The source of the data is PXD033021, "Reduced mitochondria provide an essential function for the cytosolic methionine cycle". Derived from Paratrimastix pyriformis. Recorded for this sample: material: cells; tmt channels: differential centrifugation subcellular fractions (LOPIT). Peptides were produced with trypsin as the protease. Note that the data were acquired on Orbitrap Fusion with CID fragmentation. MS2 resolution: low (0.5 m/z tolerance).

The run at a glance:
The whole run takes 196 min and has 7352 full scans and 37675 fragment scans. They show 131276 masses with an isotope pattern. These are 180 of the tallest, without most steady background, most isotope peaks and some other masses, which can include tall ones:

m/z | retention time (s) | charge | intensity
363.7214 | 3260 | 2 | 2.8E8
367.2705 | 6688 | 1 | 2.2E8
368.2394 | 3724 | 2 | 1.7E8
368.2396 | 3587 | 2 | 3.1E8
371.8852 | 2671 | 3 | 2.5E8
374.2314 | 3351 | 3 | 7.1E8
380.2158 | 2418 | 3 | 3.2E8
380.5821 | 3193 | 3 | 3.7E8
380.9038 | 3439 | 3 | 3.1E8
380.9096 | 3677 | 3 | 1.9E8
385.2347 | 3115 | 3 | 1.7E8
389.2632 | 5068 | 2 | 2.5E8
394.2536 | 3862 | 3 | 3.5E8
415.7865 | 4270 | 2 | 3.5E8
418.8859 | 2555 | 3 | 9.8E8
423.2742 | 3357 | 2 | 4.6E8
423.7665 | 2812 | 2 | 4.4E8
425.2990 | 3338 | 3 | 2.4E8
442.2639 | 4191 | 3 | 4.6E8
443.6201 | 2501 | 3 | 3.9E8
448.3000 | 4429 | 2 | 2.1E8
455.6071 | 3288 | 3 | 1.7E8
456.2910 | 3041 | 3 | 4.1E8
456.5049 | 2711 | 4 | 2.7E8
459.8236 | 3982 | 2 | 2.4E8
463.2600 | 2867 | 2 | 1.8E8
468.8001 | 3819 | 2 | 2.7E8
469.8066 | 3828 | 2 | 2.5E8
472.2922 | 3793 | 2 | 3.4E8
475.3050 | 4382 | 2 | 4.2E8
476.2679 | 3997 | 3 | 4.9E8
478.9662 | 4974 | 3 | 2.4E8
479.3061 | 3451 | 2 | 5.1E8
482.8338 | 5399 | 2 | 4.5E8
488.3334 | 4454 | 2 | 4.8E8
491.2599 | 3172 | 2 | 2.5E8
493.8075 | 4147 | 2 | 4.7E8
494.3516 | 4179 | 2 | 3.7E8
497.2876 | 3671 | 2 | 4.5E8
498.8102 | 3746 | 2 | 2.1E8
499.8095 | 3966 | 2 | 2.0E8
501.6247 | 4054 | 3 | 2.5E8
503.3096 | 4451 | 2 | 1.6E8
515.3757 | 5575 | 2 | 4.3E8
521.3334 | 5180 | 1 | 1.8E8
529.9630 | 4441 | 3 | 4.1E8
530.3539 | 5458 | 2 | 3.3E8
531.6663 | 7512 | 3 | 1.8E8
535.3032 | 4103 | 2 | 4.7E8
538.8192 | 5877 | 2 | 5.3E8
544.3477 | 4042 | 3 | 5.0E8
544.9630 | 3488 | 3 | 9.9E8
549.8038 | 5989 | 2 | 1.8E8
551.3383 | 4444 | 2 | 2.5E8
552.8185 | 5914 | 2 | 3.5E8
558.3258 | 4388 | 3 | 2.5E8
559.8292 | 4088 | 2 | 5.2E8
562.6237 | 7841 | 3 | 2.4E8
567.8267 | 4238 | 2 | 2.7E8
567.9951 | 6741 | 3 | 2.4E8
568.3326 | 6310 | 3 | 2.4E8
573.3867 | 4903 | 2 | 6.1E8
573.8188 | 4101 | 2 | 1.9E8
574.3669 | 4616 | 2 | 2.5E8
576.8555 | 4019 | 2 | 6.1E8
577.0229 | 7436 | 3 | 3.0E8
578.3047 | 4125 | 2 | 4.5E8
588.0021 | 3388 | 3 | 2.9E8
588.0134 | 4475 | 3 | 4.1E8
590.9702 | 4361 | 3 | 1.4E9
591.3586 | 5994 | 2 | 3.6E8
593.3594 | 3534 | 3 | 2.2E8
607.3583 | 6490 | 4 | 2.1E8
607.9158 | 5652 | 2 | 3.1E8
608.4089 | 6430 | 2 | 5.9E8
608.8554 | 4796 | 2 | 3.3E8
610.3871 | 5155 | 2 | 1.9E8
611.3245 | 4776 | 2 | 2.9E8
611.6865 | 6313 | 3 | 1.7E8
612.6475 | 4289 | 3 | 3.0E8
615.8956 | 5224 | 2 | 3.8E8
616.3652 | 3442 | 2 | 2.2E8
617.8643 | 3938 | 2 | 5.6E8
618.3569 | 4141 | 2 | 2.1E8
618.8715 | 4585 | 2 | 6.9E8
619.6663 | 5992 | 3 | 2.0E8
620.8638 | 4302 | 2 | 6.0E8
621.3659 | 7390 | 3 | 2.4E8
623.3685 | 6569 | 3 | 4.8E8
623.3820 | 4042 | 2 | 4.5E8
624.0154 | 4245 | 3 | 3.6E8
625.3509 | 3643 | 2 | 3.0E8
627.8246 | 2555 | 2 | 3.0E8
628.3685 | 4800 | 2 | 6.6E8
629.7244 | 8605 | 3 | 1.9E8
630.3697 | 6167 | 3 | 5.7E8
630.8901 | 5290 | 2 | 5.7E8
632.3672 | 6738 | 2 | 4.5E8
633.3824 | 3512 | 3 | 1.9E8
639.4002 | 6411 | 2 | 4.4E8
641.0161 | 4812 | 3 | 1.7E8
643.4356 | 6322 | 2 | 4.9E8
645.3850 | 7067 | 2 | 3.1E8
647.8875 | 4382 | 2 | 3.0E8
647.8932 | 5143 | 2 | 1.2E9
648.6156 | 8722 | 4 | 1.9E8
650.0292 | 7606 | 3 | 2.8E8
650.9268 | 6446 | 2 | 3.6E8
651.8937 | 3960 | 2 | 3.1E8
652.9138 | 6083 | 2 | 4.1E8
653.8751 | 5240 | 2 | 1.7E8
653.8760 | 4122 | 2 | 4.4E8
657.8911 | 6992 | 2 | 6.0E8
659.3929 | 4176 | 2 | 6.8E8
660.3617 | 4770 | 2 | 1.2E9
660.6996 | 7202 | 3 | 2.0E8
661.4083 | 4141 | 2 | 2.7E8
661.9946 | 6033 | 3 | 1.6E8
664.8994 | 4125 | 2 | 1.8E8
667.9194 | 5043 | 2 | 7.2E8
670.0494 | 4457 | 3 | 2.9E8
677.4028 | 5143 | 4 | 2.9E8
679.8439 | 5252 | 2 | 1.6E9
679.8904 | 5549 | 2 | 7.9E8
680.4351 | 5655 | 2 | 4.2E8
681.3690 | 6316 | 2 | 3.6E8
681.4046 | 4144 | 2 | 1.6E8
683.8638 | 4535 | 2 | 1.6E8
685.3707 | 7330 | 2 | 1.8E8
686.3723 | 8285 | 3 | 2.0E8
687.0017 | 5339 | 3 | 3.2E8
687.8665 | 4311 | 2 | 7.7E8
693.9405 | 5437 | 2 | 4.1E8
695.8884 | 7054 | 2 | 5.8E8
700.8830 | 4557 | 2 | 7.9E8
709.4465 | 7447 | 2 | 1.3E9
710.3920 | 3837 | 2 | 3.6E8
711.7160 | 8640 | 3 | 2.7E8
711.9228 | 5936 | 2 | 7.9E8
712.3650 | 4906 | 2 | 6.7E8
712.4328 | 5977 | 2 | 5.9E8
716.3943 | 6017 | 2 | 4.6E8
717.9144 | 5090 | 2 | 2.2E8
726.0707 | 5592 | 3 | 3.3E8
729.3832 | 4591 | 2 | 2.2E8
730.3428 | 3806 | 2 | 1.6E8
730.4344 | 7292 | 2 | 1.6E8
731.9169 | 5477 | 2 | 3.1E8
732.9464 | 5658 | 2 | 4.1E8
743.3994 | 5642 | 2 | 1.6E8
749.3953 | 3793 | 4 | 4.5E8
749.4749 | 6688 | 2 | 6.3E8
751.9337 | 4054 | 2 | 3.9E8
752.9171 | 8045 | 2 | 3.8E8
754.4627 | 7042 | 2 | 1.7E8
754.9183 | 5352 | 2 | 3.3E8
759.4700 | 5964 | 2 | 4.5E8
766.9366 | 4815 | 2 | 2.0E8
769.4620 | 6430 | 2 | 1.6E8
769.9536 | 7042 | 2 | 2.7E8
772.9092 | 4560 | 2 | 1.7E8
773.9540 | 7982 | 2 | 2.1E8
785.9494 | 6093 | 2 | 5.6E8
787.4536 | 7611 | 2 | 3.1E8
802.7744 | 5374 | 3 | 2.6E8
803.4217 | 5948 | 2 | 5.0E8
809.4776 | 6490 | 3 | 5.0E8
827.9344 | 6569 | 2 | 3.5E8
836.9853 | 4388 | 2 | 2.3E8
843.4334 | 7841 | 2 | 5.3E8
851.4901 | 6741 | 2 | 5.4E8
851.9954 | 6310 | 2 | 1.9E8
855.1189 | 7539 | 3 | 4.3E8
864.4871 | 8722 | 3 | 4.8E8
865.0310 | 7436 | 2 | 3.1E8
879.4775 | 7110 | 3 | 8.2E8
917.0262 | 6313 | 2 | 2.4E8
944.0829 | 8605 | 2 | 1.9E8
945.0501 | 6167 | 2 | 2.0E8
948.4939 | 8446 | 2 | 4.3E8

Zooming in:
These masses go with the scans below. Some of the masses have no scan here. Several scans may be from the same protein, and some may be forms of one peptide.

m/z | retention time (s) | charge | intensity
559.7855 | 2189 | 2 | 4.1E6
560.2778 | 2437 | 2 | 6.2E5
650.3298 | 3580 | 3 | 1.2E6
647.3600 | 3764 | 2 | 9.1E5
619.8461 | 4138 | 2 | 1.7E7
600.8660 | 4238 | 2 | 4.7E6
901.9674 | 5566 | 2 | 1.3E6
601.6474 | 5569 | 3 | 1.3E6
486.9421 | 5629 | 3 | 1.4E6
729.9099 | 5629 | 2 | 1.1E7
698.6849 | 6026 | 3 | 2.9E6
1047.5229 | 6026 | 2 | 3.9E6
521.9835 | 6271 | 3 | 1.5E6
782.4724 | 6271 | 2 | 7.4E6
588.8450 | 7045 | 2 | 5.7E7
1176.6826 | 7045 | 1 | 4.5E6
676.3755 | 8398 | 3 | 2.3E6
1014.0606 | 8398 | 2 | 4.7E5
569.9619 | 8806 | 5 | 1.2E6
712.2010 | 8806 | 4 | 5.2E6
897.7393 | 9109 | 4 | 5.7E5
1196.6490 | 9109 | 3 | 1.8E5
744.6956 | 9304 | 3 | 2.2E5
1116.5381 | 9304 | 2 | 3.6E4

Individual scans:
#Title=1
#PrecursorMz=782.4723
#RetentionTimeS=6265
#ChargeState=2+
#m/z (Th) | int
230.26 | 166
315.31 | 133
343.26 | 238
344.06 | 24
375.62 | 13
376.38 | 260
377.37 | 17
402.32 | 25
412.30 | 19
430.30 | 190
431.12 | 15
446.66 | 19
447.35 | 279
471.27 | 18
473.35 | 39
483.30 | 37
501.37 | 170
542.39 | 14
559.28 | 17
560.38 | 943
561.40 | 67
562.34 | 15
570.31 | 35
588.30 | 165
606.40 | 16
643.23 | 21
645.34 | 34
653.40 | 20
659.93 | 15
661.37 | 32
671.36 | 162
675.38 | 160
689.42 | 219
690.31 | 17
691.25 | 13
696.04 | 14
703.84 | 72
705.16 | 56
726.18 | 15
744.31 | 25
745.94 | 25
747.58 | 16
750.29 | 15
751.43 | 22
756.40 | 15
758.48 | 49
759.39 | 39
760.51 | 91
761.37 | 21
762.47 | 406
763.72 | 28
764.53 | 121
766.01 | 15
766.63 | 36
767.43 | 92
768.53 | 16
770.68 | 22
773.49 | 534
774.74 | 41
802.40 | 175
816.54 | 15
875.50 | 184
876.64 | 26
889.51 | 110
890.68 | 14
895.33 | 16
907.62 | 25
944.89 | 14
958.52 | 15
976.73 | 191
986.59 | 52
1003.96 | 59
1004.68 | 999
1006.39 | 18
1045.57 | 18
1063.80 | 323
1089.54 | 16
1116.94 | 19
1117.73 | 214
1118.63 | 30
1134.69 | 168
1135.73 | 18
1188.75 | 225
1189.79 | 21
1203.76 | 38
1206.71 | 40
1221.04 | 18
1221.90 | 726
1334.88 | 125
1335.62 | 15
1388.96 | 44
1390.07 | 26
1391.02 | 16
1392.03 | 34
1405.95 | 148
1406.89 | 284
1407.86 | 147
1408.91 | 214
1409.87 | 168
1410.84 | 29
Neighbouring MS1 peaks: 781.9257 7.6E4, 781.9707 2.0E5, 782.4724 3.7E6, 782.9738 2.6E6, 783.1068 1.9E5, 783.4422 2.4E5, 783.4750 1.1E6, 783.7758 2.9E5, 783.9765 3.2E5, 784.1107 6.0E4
Labelled peaks: 376.38 = y1 +K[TMT6plex] | 447.35 = y2 +A | 560.38 = y3 +I | 675.38 = y4 +D | 762.47 = y5 +S | 875.50 = y6 +L | 976.73 = y7 +T | 1063.80 = y8 +S | 1134.69 = y9 +A | 1221.90 = y10 +S | 343.26 = b1 +[TMT6plex]-I | 430.30 = b2 +S | 501.37 = b3 +A | 588.30 = b4 +S | 689.42 = b5 +T | 802.40 = b6 +L | 889.51 = b7 +S | 1004.68 = b8 +D | 1117.73 = b9 +I | 1188.75 = b10 +A | 1203.76 = y10-H2O | 483.30 = b3-H2O | 570.31 = b4-H2O | 671.36 = b5-H2O | 986.59 = b8-H2O | 315.31 = a1 | 402.32 = a2 | 473.35 = a3 | 661.37 = a5 | 773.49 = prec-H2O(2+) | 377.37 = y1+i | 431.12 = b2+i | 561.40 = y3+i | 690.31 = b5+i | 876.64 = y6+i | 890.68 = b7+i | 1118.63 = b9+i | 1135.73 = y9+i | 1189.79 = b10+i
What it could be:
* [TMT6plex]-ISASTLSDIAK[TMT6plex] [99%]

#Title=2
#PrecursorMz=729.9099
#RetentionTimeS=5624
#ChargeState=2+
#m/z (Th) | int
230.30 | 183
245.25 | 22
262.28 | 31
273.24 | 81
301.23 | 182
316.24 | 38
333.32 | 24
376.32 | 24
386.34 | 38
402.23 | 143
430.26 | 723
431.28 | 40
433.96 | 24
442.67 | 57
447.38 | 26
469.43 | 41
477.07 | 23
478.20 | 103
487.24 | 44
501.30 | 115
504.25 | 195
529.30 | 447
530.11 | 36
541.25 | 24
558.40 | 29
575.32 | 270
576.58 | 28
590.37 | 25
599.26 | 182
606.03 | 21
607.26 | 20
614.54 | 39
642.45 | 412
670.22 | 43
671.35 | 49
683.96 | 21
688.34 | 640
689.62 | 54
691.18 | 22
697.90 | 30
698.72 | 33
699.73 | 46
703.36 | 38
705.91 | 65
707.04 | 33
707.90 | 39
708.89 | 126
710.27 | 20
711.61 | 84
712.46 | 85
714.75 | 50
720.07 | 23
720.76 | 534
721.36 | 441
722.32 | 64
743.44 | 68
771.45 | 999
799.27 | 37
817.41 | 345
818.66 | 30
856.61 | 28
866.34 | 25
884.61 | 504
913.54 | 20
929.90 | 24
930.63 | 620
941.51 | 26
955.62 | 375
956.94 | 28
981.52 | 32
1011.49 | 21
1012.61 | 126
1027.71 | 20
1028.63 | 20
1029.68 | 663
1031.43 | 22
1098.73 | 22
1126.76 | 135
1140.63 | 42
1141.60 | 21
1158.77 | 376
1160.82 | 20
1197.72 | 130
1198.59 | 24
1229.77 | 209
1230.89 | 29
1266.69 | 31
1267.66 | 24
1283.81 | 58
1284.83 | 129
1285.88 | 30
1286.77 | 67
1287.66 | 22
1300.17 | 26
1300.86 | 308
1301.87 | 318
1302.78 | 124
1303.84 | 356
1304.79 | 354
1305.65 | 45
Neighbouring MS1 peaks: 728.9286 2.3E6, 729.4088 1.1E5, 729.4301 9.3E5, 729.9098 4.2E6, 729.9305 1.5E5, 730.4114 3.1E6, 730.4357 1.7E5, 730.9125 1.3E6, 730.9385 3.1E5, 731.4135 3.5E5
Labelled peaks: 262.28 = y2 +SR | 333.32 = y3 +A | 447.38 = y4 +N | 504.25 = y5 +G | 575.32 = y6 +A | 688.34 = y7 +L | 817.41 = y8 +E | 930.63 = y9 +L | 1029.68 = y10 +V | 1158.77 = y11 +E | 301.23 = b1 +[TMT6plex]-A | 430.26 = b2 +E | 529.30 = b3 +V | 642.45 = b4 +L | 771.45 = b5 +E | 884.61 = b6 +L | 955.62 = b7 +A | 1012.61 = b8 +G | 1126.76 = b9 +N | 1197.72 = b10 +A | 1284.83 = b11 +S | 245.25 = y2-NH3 | 316.24 = y3-NH3 | 487.24 = y5-NH3 | 671.35 = y7-NH3 | 913.54 = y9-NH3 | 1011.49 = y10-H2O | 1140.63 = y11-H2O | 1266.69 = b11-H2O | 273.24 = a1 | 402.23 = a2 | 501.30 = a3 | 743.44 = a5 | 856.61 = a6 | 720.76 = prec-H2O(2+) | 431.28 = b2+i | 530.11 = b3+i | 1198.59 = b10+i | 1285.88 = b11+i
What it could be:
* [TMT6plex]-AEVLELAGNASR [99%]

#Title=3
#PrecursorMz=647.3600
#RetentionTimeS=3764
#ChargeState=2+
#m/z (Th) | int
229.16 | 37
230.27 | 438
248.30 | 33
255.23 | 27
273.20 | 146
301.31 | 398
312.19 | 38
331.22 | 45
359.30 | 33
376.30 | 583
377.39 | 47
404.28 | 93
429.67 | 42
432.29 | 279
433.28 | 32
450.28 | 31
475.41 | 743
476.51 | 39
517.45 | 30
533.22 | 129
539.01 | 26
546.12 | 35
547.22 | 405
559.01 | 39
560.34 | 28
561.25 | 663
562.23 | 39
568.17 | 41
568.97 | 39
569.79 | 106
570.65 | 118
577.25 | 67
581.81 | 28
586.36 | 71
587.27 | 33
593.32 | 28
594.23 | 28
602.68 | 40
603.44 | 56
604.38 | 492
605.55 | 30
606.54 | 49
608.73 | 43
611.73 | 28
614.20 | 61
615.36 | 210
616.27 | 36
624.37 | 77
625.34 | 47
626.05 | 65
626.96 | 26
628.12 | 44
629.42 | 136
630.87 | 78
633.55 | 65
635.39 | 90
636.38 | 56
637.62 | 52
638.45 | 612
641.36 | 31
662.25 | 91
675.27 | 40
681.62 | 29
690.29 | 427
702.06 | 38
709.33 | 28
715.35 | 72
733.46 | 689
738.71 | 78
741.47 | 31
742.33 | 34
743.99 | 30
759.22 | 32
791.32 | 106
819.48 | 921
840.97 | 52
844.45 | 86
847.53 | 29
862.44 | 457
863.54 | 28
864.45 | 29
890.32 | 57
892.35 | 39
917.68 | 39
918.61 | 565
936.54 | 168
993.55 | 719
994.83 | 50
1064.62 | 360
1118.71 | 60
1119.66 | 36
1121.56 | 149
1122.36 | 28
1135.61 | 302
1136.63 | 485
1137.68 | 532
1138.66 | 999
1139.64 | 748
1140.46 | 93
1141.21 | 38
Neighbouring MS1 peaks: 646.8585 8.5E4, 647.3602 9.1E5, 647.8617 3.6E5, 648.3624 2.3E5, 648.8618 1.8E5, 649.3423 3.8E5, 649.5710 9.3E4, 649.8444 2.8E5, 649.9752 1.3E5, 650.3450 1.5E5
Labelled peaks: 376.30 = y1 +K[TMT6plex] | 475.41 = y2 +V | 604.38 = y3 +E | 733.46 = y4 +E | 862.44 = y5 +E | 993.55 = y6 +M | 301.31 = b1 +[TMT6plex]-A | 432.29 = b2 +M | 561.25 = b3 +E | 690.29 = b4 +E | 819.48 = b5 +E | 918.61 = b6 +V | 359.30 = y1-NH3 | 586.36 = y3-H2O | 715.35 = y4-H2O | 844.45 = y5-H2O | 273.20 = a1 | 404.28 = a2 | 533.22 = a3 | 791.32 = a5 | 638.45 = prec-H2O(2+) | 377.39 = y1+i | 433.28 = b2+i | 476.51 = y2+i | 562.23 = b3+i | 587.27 = y3-H2O+i | 605.55 = y3+i | 863.54 = y5+i
What it could be:
* [TMT6plex]-AMEEEVK[TMT6plex] [99%]

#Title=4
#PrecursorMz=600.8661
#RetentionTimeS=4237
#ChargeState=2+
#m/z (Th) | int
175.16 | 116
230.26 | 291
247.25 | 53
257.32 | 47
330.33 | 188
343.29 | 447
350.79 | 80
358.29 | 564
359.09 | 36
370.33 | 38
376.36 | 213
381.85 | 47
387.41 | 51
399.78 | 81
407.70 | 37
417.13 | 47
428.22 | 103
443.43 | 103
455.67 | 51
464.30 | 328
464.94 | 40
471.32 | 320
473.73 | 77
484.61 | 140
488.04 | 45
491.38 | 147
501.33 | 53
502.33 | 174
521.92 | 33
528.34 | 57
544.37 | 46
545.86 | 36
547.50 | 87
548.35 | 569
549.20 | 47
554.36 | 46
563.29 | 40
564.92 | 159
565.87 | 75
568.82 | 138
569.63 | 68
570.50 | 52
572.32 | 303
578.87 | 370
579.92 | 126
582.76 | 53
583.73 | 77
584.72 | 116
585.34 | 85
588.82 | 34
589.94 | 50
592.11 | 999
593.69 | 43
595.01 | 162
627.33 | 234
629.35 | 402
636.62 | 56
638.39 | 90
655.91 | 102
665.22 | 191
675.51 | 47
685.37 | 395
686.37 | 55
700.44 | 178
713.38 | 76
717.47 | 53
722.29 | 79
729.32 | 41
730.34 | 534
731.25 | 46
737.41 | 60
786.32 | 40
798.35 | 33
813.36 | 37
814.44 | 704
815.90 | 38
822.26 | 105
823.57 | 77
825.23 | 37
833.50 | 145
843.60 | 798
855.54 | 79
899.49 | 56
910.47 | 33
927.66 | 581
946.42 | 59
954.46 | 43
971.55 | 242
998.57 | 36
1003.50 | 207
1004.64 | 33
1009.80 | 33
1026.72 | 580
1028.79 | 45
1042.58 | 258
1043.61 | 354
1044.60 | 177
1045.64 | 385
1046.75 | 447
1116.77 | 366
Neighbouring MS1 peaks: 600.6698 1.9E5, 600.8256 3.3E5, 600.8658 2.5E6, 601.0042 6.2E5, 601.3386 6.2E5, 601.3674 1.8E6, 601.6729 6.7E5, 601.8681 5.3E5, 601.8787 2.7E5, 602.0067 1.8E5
Labelled peaks: 175.16 = y1 +R | 501.33 = y4 +NLV | 629.35 = y6 +GA | 730.34 = y7 +T | 843.60 = y8 +L | 358.29 = b1 +[TMT6plex]-Q | 471.32 = b2 +L | 700.44 = b5 +TGA | 814.44 = b6 +N | 927.66 = b7 +L | 1026.72 = b8 +V | 713.38 = y7-NH3 | 910.47 = b7-NH3 | 330.33 = a1 | 443.43 = a2 | 544.37 = a3 | 899.49 = a7 | 998.57 = a8 | 572.32 = y5 or b3 | 592.11 = prec-H2O(2+) | 731.25 = y7+i
What it could be:
* [TMT6plex]-QLTGANLVR [99%]

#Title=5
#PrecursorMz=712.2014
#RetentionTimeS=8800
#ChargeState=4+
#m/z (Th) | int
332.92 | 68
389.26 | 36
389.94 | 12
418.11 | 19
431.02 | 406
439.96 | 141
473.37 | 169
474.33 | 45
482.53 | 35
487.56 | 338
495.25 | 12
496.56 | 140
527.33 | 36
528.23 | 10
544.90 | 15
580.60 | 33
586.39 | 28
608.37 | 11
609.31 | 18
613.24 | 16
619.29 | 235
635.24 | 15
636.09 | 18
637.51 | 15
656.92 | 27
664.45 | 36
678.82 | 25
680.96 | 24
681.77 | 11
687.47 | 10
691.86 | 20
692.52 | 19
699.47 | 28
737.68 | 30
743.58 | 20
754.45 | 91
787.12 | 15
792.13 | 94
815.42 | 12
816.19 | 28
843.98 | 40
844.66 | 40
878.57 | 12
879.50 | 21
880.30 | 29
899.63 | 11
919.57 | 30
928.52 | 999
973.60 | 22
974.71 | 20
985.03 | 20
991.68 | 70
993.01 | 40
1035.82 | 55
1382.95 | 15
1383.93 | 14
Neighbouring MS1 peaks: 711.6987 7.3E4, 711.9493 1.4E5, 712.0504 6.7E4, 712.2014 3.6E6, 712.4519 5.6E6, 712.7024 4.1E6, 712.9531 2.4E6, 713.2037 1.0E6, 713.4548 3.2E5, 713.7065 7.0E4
Labelled peaks: 473.37 = y2 +PK[TMT6plex] | 586.39 = y3 +L | 699.47 = y4 +L | 680.96 = y10(2+) | 737.68 = y11(2+) +L | 843.98 = y14(2+) +GGV | 879.50 = y15(2+) +A | 928.52 = y16(2+) +P | 619.29 = y16(3+) | 656.92 = y17(3+) +I | 527.33 = b3 +[TMT6plex]-LLA | 664.45 = b4 +H | 332.92 = b4(2+) | 389.26 = b5(2+) +I | 439.96 = b6(2+) +T | 991.68 = b7 +I | 496.56 = b7(2+) | 580.60 = b9(2+) +PA | 754.45 = b20(3+) | 431.02 = b6-H2O(2+) | 973.60 = b7-H2O | 487.56 = b7-H2O(2+) | 792.13 = b14(2+) or b21(3+) | 474.33 = y2+i | 528.23 = b3+i
What it could be:
* [TMT6plex]-LLAHITIPAGGVLPNIHSILLPK[TMT6plex] [99%]

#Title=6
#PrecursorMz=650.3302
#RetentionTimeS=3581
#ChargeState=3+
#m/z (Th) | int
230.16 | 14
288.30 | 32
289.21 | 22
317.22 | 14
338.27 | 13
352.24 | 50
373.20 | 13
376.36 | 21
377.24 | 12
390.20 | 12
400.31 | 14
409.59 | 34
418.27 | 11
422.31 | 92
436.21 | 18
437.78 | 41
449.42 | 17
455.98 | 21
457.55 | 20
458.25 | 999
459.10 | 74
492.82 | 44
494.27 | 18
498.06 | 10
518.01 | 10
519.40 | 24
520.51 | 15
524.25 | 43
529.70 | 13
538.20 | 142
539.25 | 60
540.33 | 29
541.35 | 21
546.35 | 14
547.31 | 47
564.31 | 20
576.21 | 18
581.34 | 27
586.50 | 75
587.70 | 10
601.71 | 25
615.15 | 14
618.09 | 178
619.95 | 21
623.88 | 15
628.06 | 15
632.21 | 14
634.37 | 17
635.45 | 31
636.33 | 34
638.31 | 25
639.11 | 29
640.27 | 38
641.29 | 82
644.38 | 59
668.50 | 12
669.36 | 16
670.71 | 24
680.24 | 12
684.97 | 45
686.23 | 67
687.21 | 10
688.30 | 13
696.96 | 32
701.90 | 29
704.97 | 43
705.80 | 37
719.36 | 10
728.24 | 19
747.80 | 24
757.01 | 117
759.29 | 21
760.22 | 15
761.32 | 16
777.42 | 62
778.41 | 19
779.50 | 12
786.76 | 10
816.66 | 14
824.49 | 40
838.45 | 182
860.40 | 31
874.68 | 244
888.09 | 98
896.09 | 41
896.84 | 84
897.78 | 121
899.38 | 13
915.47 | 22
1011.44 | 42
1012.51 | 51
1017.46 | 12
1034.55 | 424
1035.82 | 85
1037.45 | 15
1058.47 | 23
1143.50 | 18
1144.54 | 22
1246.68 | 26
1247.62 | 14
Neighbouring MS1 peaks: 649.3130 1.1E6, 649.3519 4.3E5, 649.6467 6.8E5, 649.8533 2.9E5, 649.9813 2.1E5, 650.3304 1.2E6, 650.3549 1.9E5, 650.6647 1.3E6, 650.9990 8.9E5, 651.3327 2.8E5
Labelled peaks: 581.34 = y5 | 777.42 = y7 +PV | 874.68 = y8 +P | 437.78 = y8(2+) | 1034.55 = y9 +C[Carbamidomethyl] | 1246.68 = y11 +PD | 701.90 = y12(2+) +R | 547.31 = b3 +[TMT6plex]-STE | 352.24 = b4(2+) +R | 915.47 = b6 +PD | 458.25 = b6(2+) | 538.20 = b7(2+) +C[Carbamidomethyl] | 635.45 = b9(2+) +PP | 684.97 = b10(2+) +V | 757.01 = b12(2+) +SG | 838.45 = b13(2+) +Y | 888.09 = b14(2+) +V | 519.40 = a3 | 778.41 = y7+i | 1247.62 = y11+i
What it could be:
* [TMT6plex]-STERPDC[Carbamidomethyl]PPVSGYVR [99%]

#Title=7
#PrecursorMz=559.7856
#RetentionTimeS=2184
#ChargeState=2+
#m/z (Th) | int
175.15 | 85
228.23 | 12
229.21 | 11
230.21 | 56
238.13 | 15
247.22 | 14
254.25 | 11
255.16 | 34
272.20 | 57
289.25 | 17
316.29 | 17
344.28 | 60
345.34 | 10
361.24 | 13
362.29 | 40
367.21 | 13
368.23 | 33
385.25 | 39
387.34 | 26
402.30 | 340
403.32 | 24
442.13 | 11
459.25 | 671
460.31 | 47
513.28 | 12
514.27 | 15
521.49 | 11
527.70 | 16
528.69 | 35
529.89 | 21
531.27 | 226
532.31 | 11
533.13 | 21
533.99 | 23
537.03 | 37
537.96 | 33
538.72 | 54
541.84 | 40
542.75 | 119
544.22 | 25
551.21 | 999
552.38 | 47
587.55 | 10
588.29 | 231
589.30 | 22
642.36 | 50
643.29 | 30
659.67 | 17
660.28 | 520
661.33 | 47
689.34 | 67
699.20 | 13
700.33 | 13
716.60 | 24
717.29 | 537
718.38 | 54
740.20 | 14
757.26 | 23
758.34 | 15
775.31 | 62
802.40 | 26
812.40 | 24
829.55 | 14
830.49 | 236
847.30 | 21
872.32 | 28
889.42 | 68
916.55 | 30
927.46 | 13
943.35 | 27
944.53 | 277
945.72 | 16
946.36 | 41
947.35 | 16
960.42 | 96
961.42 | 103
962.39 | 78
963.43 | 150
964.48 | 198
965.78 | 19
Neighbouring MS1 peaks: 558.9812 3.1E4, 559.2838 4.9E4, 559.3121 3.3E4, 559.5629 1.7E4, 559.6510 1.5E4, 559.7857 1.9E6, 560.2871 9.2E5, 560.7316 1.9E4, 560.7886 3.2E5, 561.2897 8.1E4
Labelled peaks: 175.15 = y1 +R | 402.30 = y3 +LN | 531.27 = y4 +E | 660.28 = y5 +E | 775.31 = y6 +D | 344.28 = b1 +[TMT6plex]-N | 459.25 = b2 +D | 588.29 = b3 +E | 717.29 = b4 +E | 830.49 = b5 +L | 944.53 = b6 +N | 272.20 = y2-NH3 | 385.25 = y3-NH3 | 642.36 = y5-H2O | 757.26 = y6-H2O | 812.40 = b5-H2O | 689.34 = a4 | 802.40 = a5 | 551.21 = prec-H2O(2+) | 403.32 = y3+i | 460.31 = b2+i | 532.31 = y4+i | 589.30 = b3+i | 661.33 = y5+i | 718.38 = b4+i | 945.72 = b6+i
What it could be:
* [TMT6plex]-NDEELNR [99%]

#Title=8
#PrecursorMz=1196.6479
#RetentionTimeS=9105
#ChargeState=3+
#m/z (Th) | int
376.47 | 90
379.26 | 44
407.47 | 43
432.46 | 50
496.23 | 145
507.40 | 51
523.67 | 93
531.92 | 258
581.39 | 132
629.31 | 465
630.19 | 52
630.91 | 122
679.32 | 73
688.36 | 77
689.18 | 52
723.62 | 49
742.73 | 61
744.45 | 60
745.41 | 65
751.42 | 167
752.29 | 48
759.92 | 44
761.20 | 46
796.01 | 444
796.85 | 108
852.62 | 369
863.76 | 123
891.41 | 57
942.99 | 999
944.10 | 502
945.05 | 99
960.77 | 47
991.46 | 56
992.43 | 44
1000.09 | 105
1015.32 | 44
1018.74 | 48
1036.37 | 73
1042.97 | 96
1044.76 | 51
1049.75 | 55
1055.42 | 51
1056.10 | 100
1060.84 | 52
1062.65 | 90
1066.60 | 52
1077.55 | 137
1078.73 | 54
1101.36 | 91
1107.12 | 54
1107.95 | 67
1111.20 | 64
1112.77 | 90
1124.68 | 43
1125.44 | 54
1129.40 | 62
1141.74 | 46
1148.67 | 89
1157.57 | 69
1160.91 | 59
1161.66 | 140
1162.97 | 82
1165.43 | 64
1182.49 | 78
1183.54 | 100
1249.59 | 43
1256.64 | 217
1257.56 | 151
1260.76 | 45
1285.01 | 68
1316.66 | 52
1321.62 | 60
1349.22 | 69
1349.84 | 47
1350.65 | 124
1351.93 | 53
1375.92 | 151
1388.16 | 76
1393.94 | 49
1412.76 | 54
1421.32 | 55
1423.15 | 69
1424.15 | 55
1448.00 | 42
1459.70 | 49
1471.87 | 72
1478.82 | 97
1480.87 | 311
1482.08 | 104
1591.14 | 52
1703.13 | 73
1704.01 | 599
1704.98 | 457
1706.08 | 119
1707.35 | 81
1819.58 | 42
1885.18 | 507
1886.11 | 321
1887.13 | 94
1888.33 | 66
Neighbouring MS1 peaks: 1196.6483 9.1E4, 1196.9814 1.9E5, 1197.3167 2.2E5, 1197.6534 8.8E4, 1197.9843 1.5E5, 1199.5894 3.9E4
Labelled peaks: 376.47 = y1 +K[TMT6plex] | 629.31 = y4 +PGV | 744.45 = y5 +D | 891.41 = y6 +F | 1077.55 = y8 +GE | 1350.65 = y10 +C[Carbamidomethyl]L | 1478.82 = y11 +Q | 1885.18 = y15 | 942.99 = y15(2+) | 1107.12 = y19(2+) | 679.32 = b4 | 991.46 = b7 +LAQ | 496.23 = b7(2+) | 1062.65 = b8 +A | 531.92 = b8(2+) | 1161.66 = b9 +V | 581.39 = b9(2+) | 1260.76 = b10 +V | 630.91 = b10(2+) | 1375.92 = b11 +D | 688.36 = b11(2+) | 796.01 = b14(2+) +SGA | 1704.01 = b15 +L | 852.62 = b15(2+) | 1256.64 = b22(2+) | 1349.22 = b24(2+) +GE | 630.19 = y4+i | 992.43 = b7+i | 1078.73 = y8+i | 1704.98 = b15+i | 1886.11 = y15+i
What it could be:
* [TMT6plex]-HSPQLAQAVVDSGALPPLVQC[Carbamidomethyl]LGEFDPGVK[TMT6plex] [99%]

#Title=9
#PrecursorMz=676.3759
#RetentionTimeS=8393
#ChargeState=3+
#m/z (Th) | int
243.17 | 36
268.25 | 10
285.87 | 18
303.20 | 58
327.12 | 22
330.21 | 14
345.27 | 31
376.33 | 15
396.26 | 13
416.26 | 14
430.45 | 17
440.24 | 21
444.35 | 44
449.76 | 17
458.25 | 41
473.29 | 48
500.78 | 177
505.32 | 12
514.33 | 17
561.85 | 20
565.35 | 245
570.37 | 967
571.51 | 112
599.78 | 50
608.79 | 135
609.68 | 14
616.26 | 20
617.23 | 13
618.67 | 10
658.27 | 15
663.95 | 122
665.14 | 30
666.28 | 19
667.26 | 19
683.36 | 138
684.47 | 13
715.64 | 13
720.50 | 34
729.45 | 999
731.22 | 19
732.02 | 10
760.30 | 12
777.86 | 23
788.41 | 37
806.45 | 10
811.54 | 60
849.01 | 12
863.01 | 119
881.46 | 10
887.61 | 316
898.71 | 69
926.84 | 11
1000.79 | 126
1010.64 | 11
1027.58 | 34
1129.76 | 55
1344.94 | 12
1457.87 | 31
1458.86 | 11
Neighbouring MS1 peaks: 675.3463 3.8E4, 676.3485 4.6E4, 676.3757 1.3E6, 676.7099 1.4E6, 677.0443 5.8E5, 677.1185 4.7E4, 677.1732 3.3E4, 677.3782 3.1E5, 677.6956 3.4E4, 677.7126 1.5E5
Labelled peaks: 303.20 = y2 +QR | 473.29 = y4 +GI | 570.37 = y5 +P | 683.36 = y6 +L | 811.54 = y7 +Q | 898.71 = y8 +S | 1027.58 = y9 +E | 616.26 = b3 +[TMT6plex]-SIW | 788.41 = b5 +DG | 887.61 = b6 +V | 444.35 = b6(2+) | 1000.79 = b7 +I | 500.78 = b7(2+) | 1129.76 = b8 +E | 565.35 = b8(2+) | 608.79 = b9(2+) +S | 1457.87 = b11 +QL | 729.45 = b11(2+) | 777.86 = b12(2+) +P | 863.01 = b14(2+) +GI | 599.78 = b9-H2O(2+) | 663.95 = b10-H2O(2+) | 720.50 = b11-H2O(2+) | 571.51 = y5+i | 684.47 = y6+i | 1458.86 = b11+i
What it could be:
* [TMT6plex]-SIWDGVIESQLPGIQR [99%]

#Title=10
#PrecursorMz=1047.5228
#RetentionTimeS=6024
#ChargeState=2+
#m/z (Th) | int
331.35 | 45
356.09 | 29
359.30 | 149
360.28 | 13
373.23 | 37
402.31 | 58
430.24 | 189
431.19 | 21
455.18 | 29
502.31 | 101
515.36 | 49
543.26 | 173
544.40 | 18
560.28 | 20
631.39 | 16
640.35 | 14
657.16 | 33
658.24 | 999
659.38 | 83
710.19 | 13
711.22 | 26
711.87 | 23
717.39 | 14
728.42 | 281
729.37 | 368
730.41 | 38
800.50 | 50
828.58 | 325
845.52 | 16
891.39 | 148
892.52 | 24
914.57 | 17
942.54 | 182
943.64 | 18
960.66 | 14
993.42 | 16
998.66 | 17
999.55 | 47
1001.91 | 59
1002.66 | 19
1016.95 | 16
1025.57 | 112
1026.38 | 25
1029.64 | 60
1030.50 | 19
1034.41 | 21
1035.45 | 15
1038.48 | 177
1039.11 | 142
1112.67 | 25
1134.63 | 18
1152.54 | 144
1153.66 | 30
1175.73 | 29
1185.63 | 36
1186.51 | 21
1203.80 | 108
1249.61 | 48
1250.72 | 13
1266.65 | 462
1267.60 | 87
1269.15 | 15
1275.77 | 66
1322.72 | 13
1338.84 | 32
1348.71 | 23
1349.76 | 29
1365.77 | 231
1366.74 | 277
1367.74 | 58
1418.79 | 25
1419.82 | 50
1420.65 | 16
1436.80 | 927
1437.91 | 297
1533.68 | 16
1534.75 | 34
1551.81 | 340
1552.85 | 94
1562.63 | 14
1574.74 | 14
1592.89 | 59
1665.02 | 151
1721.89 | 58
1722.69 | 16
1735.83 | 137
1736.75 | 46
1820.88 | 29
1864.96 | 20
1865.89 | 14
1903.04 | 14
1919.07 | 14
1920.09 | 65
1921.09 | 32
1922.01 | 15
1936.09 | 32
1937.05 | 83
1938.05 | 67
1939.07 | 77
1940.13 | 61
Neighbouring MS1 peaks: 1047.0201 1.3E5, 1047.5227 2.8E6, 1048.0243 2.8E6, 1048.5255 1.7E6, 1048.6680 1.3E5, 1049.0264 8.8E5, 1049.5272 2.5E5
Labelled peaks: 373.23 = y3 +VVR | 502.31 = y4 +E | 631.39 = y5 +E | 728.42 = y6 +P | 891.39 = y7 +Y | 1152.54 = y9 +TC[Carbamidomethyl] | 1266.65 = y10 +N | 1365.77 = y11 +V | 1436.80 = y12 +A | 1551.81 = y13 +D | 1665.02 = y14 +I | 1735.83 = y15 +A | 359.30 = b1 +[TMT6plex]-E | 430.24 = b2 +A | 543.26 = b3 +I | 658.24 = b4 +D | 729.37 = b5 +A | 828.58 = b6 +V | 942.54 = b7 +N | 1203.80 = b9 +TC[Carbamidomethyl] | 1366.74 = b10 +Y | 1592.89 = b12 +PE | 1721.89 = b13 +E | 1820.88 = b14 +V | 1920.09 = b15 +V | 1034.41 = y8-NH3 | 1249.61 = y10-NH3 | 1418.79 = y12-H2O | 1419.82 = y12-NH3 | 1534.75 = y13-NH3 | 1025.57 = b8-H2O | 1185.63 = b9-H2O | 1349.76 = b10-NH3 | 331.35 = a1 | 402.31 = a2 | 515.36 = a3 | 800.50 = a6 | 1038.48 = prec-H2O(2+) | 360.28 = b1+i | 431.19 = b2+i | 544.40 = b3+i | 659.38 = b4+i | 730.41 = b5+i | 892.52 = y7+i | 943.64 = b7+i | 1026.38 = b8-H2O+i | 1035.45 = y8-NH3+i | 1153.66 = y9+i | 1250.72 = y10-NH3+i | 1267.60 = y10+i | 1367.74 = b10+i | 1420.65 = y12-NH3+i | 1437.91 = y12+i | 1552.85 = y13+i | 1722.69 = b13+i | 1736.75 = y15+i | 1921.09 = b15+i
What it could be:
* [TMT6plex]-EAIDAVNTC[Carbamidomethyl]YPEEVVR [99%]

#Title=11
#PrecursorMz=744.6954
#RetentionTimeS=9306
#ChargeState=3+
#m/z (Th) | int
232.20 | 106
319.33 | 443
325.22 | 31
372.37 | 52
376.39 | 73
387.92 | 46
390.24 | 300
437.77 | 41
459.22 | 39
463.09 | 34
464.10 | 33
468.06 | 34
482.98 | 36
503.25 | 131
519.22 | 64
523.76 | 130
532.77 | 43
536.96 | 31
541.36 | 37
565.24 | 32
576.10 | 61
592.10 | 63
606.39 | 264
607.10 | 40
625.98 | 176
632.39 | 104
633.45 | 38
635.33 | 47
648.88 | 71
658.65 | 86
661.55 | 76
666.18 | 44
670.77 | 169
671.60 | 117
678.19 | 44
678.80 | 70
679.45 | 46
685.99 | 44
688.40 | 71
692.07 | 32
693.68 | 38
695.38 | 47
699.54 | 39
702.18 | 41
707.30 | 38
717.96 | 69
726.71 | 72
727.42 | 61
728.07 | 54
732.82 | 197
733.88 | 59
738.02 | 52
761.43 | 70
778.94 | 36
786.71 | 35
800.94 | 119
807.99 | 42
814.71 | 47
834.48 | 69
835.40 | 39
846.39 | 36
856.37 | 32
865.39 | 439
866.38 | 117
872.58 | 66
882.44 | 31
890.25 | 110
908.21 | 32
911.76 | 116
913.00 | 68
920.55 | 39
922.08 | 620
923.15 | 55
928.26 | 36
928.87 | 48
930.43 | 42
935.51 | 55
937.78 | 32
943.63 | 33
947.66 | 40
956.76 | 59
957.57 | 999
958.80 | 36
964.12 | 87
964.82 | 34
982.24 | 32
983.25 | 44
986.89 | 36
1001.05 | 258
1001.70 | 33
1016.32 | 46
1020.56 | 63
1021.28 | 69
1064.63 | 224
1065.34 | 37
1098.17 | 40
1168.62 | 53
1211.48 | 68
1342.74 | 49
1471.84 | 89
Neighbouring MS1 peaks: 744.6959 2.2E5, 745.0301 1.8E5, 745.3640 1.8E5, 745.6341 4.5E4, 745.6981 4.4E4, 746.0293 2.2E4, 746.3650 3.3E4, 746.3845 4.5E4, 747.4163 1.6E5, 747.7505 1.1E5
Labelled peaks: 232.20 = y2 +GR | 319.33 = y3 +S | 390.24 = y4 +A | 503.25 = y5 +L | 632.39 = y6 +E | 761.43 = y7 +E | 890.25 = y8 +E | 1168.62 = y10 +FM | 834.48 = b5 | 935.51 = b6 +T | 1064.63 = b7 +E | 606.39 = b8(2+) +F | 1342.74 = b9 +M | 1471.84 = b10 +E | 800.94 = b11(2+) +E | 865.39 = b12(2+) +E | 922.08 = b13(2+) +L | 957.57 = b14(2+) +A | 1001.05 = b15(2+) +S | 633.45 = y6+i | 835.40 = b5+i
What it could be:
* [TMT6plex]-VYDNLTEFMEEELASGR [99%]

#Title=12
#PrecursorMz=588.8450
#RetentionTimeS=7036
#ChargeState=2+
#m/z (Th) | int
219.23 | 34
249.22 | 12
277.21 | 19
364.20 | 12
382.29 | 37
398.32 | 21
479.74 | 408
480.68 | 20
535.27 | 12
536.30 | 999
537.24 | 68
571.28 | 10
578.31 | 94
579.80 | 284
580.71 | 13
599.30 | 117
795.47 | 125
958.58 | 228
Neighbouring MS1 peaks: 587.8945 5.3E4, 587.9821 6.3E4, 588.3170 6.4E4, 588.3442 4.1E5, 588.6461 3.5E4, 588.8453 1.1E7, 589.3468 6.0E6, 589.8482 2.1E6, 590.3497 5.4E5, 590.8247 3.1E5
Labelled peaks: 219.23 = y2 +LS | 578.31 = y5 +PVY | 599.30 = b5 | 795.47 = b7 +PV | 958.58 = b8 +Y | 579.80 = prec-H2O(2+)
What it could be:
* [TMT6plex]-IGAGAPVYLS [90%]

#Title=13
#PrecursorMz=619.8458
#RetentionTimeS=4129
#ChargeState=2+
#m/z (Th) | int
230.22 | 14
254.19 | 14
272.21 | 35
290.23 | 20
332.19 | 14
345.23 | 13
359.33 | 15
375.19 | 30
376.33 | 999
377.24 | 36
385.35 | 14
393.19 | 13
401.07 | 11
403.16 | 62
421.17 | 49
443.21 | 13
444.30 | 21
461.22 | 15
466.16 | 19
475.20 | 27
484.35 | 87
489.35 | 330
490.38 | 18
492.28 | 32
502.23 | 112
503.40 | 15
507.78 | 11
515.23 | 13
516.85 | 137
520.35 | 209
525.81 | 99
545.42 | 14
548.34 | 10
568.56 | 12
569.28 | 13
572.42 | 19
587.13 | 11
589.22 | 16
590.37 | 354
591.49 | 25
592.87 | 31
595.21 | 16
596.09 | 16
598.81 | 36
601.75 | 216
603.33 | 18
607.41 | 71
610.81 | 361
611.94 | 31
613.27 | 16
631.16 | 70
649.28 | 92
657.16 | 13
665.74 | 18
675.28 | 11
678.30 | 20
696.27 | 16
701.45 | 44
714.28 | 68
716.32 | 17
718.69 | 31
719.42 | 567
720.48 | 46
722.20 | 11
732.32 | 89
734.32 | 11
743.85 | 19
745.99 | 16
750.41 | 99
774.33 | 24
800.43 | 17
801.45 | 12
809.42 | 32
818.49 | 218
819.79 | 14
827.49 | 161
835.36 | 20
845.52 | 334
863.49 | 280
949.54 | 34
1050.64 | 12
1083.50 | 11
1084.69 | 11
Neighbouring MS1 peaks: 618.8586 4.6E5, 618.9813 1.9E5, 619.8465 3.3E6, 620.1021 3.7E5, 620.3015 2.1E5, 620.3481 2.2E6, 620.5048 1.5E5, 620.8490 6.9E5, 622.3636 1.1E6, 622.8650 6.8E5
Labelled peaks: 376.33 = y1 +K[TMT6plex] | 489.35 = y2 +L | 590.37 = y3 +T | 719.42 = y4 +E | 818.49 = y5 +V | 949.54 = y6 +M | 475.20 = y6(2+) | 525.81 = y7(2+) +T | 290.23 = b3 +TST | 421.17 = b4 +M | 520.35 = b5 +V | 649.28 = b6 +E | 750.41 = b7 +T | 863.49 = b8 +L | 701.45 = y4-H2O | 516.85 = y7-H2O(2+) | 272.21 = b3-H2O | 403.16 = b4-H2O | 502.23 = b5-H2O | 732.32 = b7-H2O | 492.28 = a5 | 835.36 = a8 | 610.81 = prec-H2O(2+) | 377.24 = y1+i | 490.38 = y2+i | 503.40 = b5-H2O+i | 591.49 = y3+i | 720.48 = y4+i
What it could be:
* TSTMVETLK[TMT6plex] [99%]

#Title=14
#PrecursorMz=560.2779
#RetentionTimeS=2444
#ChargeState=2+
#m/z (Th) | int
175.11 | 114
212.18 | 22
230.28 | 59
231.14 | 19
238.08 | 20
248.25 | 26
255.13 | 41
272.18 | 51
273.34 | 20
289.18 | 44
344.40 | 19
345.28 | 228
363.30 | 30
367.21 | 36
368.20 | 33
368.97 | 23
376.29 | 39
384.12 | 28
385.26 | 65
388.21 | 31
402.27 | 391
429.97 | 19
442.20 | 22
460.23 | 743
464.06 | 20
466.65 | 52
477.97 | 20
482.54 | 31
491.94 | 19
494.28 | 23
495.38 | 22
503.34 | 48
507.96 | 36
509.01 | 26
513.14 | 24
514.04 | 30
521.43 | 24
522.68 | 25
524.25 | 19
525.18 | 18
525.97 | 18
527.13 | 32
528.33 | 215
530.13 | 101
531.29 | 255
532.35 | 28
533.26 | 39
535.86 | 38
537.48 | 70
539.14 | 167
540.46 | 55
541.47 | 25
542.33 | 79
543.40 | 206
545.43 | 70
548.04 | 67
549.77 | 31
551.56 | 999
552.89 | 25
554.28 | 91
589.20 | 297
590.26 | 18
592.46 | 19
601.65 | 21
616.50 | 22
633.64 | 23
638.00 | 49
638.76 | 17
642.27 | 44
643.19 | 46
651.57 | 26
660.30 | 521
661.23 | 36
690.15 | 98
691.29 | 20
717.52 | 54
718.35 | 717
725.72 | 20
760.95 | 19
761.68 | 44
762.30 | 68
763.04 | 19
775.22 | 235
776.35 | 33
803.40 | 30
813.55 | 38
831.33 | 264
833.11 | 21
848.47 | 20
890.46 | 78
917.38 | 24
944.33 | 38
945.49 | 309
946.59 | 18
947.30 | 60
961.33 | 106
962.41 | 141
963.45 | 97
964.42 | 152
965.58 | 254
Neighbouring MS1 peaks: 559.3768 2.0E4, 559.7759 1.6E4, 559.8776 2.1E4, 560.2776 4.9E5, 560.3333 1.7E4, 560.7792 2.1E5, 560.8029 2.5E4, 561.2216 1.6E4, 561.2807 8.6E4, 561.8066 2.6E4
Against scan 7, the neutral mass is about 0.98 Da heavier. Shared peaks include that scan's y1, y3, y4, y5 and y6.
Labelled peaks: 175.11 = y1 +R | 289.18 = y2 +N | 402.27 = y3 +L | 531.29 = y4 +E | 660.30 = y5 +E | 775.22 = y6 +D | 345.28 = b1 +[TMT6plex]-N[Deamidated] | 460.23 = b2 +D | 589.20 = b3 +E | 718.35 = b4 +E | 831.33 = b5 +L | 945.49 = b6 +N | 272.18 = y2-NH3 | 385.26 = y3-NH3 | 442.20 = b2-H2O | 803.40 = a5 | 551.56 = prec-H2O(2+) | 532.35 = y4+i | 590.26 = b3+i | 661.23 = y5+i | 776.35 = y6+i | 946.59 = b6+i
What it could be:
* [TMT6plex]-N[Deamidated]DEELNR [99%]

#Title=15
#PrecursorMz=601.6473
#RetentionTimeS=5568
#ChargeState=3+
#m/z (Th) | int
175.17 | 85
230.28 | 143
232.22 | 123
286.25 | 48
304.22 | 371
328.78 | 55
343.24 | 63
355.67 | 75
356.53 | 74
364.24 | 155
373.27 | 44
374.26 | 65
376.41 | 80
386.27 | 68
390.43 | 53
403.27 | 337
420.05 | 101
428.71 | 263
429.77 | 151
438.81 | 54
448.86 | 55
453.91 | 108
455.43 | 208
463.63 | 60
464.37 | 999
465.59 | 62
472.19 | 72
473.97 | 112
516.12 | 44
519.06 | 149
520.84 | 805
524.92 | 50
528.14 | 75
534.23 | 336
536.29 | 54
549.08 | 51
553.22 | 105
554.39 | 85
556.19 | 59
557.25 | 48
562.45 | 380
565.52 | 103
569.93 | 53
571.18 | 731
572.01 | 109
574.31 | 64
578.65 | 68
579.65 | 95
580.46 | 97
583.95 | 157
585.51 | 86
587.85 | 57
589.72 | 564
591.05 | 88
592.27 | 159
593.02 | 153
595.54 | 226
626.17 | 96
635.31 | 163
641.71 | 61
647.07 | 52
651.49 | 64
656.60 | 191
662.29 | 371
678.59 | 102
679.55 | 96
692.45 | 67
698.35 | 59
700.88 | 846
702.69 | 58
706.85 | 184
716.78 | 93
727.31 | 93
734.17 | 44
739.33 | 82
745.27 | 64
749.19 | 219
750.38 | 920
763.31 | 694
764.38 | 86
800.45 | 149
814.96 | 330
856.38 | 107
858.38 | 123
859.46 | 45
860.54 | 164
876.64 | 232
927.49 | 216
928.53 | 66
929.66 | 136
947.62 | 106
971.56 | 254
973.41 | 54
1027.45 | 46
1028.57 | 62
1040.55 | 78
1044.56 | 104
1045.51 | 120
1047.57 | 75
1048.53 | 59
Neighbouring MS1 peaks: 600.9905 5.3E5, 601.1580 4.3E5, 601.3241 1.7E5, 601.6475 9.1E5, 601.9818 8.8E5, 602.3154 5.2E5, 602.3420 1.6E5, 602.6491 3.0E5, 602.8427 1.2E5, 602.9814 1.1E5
Labelled peaks: 175.17 = y1 +R | 304.22 = y2 +E | 403.27 = y3 +V | 534.23 = y4 +M | 662.29 = y5 +Q | 763.31 = y6 +T | 876.64 = y7 +L | 438.81 = y7(2+) | 947.62 = y8 +A | 574.31 = y10(2+) +AE | 374.26 = b2 +[TMT6plex]-SG | 727.31 = b6 | 856.38 = b7 +E | 428.71 = b7(2+) | 927.49 = b8 +A | 464.37 = b8(2+) | 1040.55 = b9 +L | 520.84 = b9(2+) | 571.18 = b10(2+) +T | 635.31 = b11(2+) +Q | 700.88 = b12(2+) +M | 750.38 = b13(2+) +V | 814.96 = b14(2+) +E | 286.25 = y2-H2O | 386.27 = y3-NH3 | 455.43 = b8-H2O(2+) | 562.45 = b10-H2O(2+) | 764.38 = y6+i | 928.53 = b8+i
What it could be:
* [TMT6plex]-SGPGQAEALTQMVER [99%]

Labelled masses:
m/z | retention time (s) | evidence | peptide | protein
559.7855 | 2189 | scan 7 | [TMT6plex]-NDEELNR | Histone H2A (A0ABQ8UQ26)
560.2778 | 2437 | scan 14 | [TMT6plex]-N[Deamidated]DEELNR | Histone H2A (A0ABQ8UQ26)
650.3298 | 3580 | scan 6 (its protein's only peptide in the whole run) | [TMT6plex]-STERPDC[Carbamidomethyl]PPVSGYVR | START domain (A0ABQ8UHF5) (rests on one peptide)
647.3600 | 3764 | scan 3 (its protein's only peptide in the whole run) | [TMT6plex]-AMEEEVK[TMT6plex] | Cysteine proteinase (A0ABQ8USF3) (rests on one peptide)
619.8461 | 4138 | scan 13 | TSTMVETLK[TMT6plex] | a variant or close relative of Histone H2A (A0ABQ8UQ26)
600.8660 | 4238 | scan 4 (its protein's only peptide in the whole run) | [TMT6plex]-QLTGANLVR | Signal recognition particle 14 kDa protein (A0ABQ8UGI8) (rests on one peptide)
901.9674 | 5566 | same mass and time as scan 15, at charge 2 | [TMT6plex]-SGPGQAEALTQMVER | Uncharacterized protein (A0ABQ8UGS2)
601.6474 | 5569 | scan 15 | [TMT6plex]-SGPGQAEALTQMVER | Uncharacterized protein (A0ABQ8UGS2)
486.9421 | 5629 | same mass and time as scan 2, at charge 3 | [TMT6plex]-AEVLELAGNASR | Histone H2A (A0ABQ8UQ26)
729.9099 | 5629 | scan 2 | [TMT6plex]-AEVLELAGNASR | Histone H2A (A0ABQ8UQ26)
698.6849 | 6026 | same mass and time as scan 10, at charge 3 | [TMT6plex]-EAIDAVNTC[Carbamidomethyl]YPEEVVR | Sperm-associated antigen 6 (A0ABQ8USW8)
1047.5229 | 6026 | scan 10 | [TMT6plex]-EAIDAVNTC[Carbamidomethyl]YPEEVVR | Sperm-associated antigen 6 (A0ABQ8USW8)
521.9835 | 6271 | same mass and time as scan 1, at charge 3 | [TMT6plex]-ISASTLSDIAK[TMT6plex] | Sperm-associated antigen 6 (A0ABQ8USW8)
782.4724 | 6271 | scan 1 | [TMT6plex]-ISASTLSDIAK[TMT6plex] | Sperm-associated antigen 6 (A0ABQ8USW8)
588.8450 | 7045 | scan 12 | [TMT6plex]-IGAGAPVYLS | Histone H2A (A0ABQ8UQ26)
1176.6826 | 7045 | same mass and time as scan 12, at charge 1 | [TMT6plex]-IGAGAPVYLS | Histone H2A (A0ABQ8UQ26)
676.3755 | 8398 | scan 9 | [TMT6plex]-SIWDGVIESQLPGIQR | Uncharacterized protein (A0ABQ8UGS2)
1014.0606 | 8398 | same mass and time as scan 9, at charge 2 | [TMT6plex]-SIWDGVIESQLPGIQR | Uncharacterized protein (A0ABQ8UGS2)
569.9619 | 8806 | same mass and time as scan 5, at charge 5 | [TMT6plex]-LLAHITIPAGGVLPNIHSILLPK[TMT6plex] | Histone H2A (A0ABQ8UQ26)
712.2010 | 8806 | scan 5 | [TMT6plex]-LLAHITIPAGGVLPNIHSILLPK[TMT6plex] | Histone H2A (A0ABQ8UQ26)
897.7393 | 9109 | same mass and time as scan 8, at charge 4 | [TMT6plex]-HSPQLAQAVVDSGALPPLVQC[Carbamidomethyl]LGEFDPGVK[TMT6plex] | Sperm-associated antigen 6 (A0ABQ8USW8)
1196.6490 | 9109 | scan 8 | [TMT6plex]-HSPQLAQAVVDSGALPPLVQC[Carbamidomethyl]LGEFDPGVK[TMT6plex] | Sperm-associated antigen 6 (A0ABQ8USW8)
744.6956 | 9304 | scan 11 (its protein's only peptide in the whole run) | [TMT6plex]-VYDNLTEFMEEELASGR | Radical SAM protein (A0ABQ8UAH3) (rests on one peptide)
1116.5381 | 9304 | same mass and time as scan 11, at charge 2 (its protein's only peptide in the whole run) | [TMT6plex]-VYDNLTEFMEEELASGR | Radical SAM protein (A0ABQ8UAH3) (rests on one peptide)

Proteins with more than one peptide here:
- Scans 1, 8 and 10: 3 peptides of Sperm-associated antigen 6 (PAPYR_1428, A0ABQ8USW8). These scans cover residues 112-141, 185-195 and 471-486 of its 506 residues.
- Scans 2, 5, 7, 12, 13 and 14: 5 peptides of Histone H2A (PAPYR_2295, A0ABQ8UQ26) or of its close relatives.
- Scans 9 and 15: 2 peptides of Uncharacterized protein (PAPYR_5849, A0ABQ8UGS2). These scans cover residues 298-328 of its 400 residues.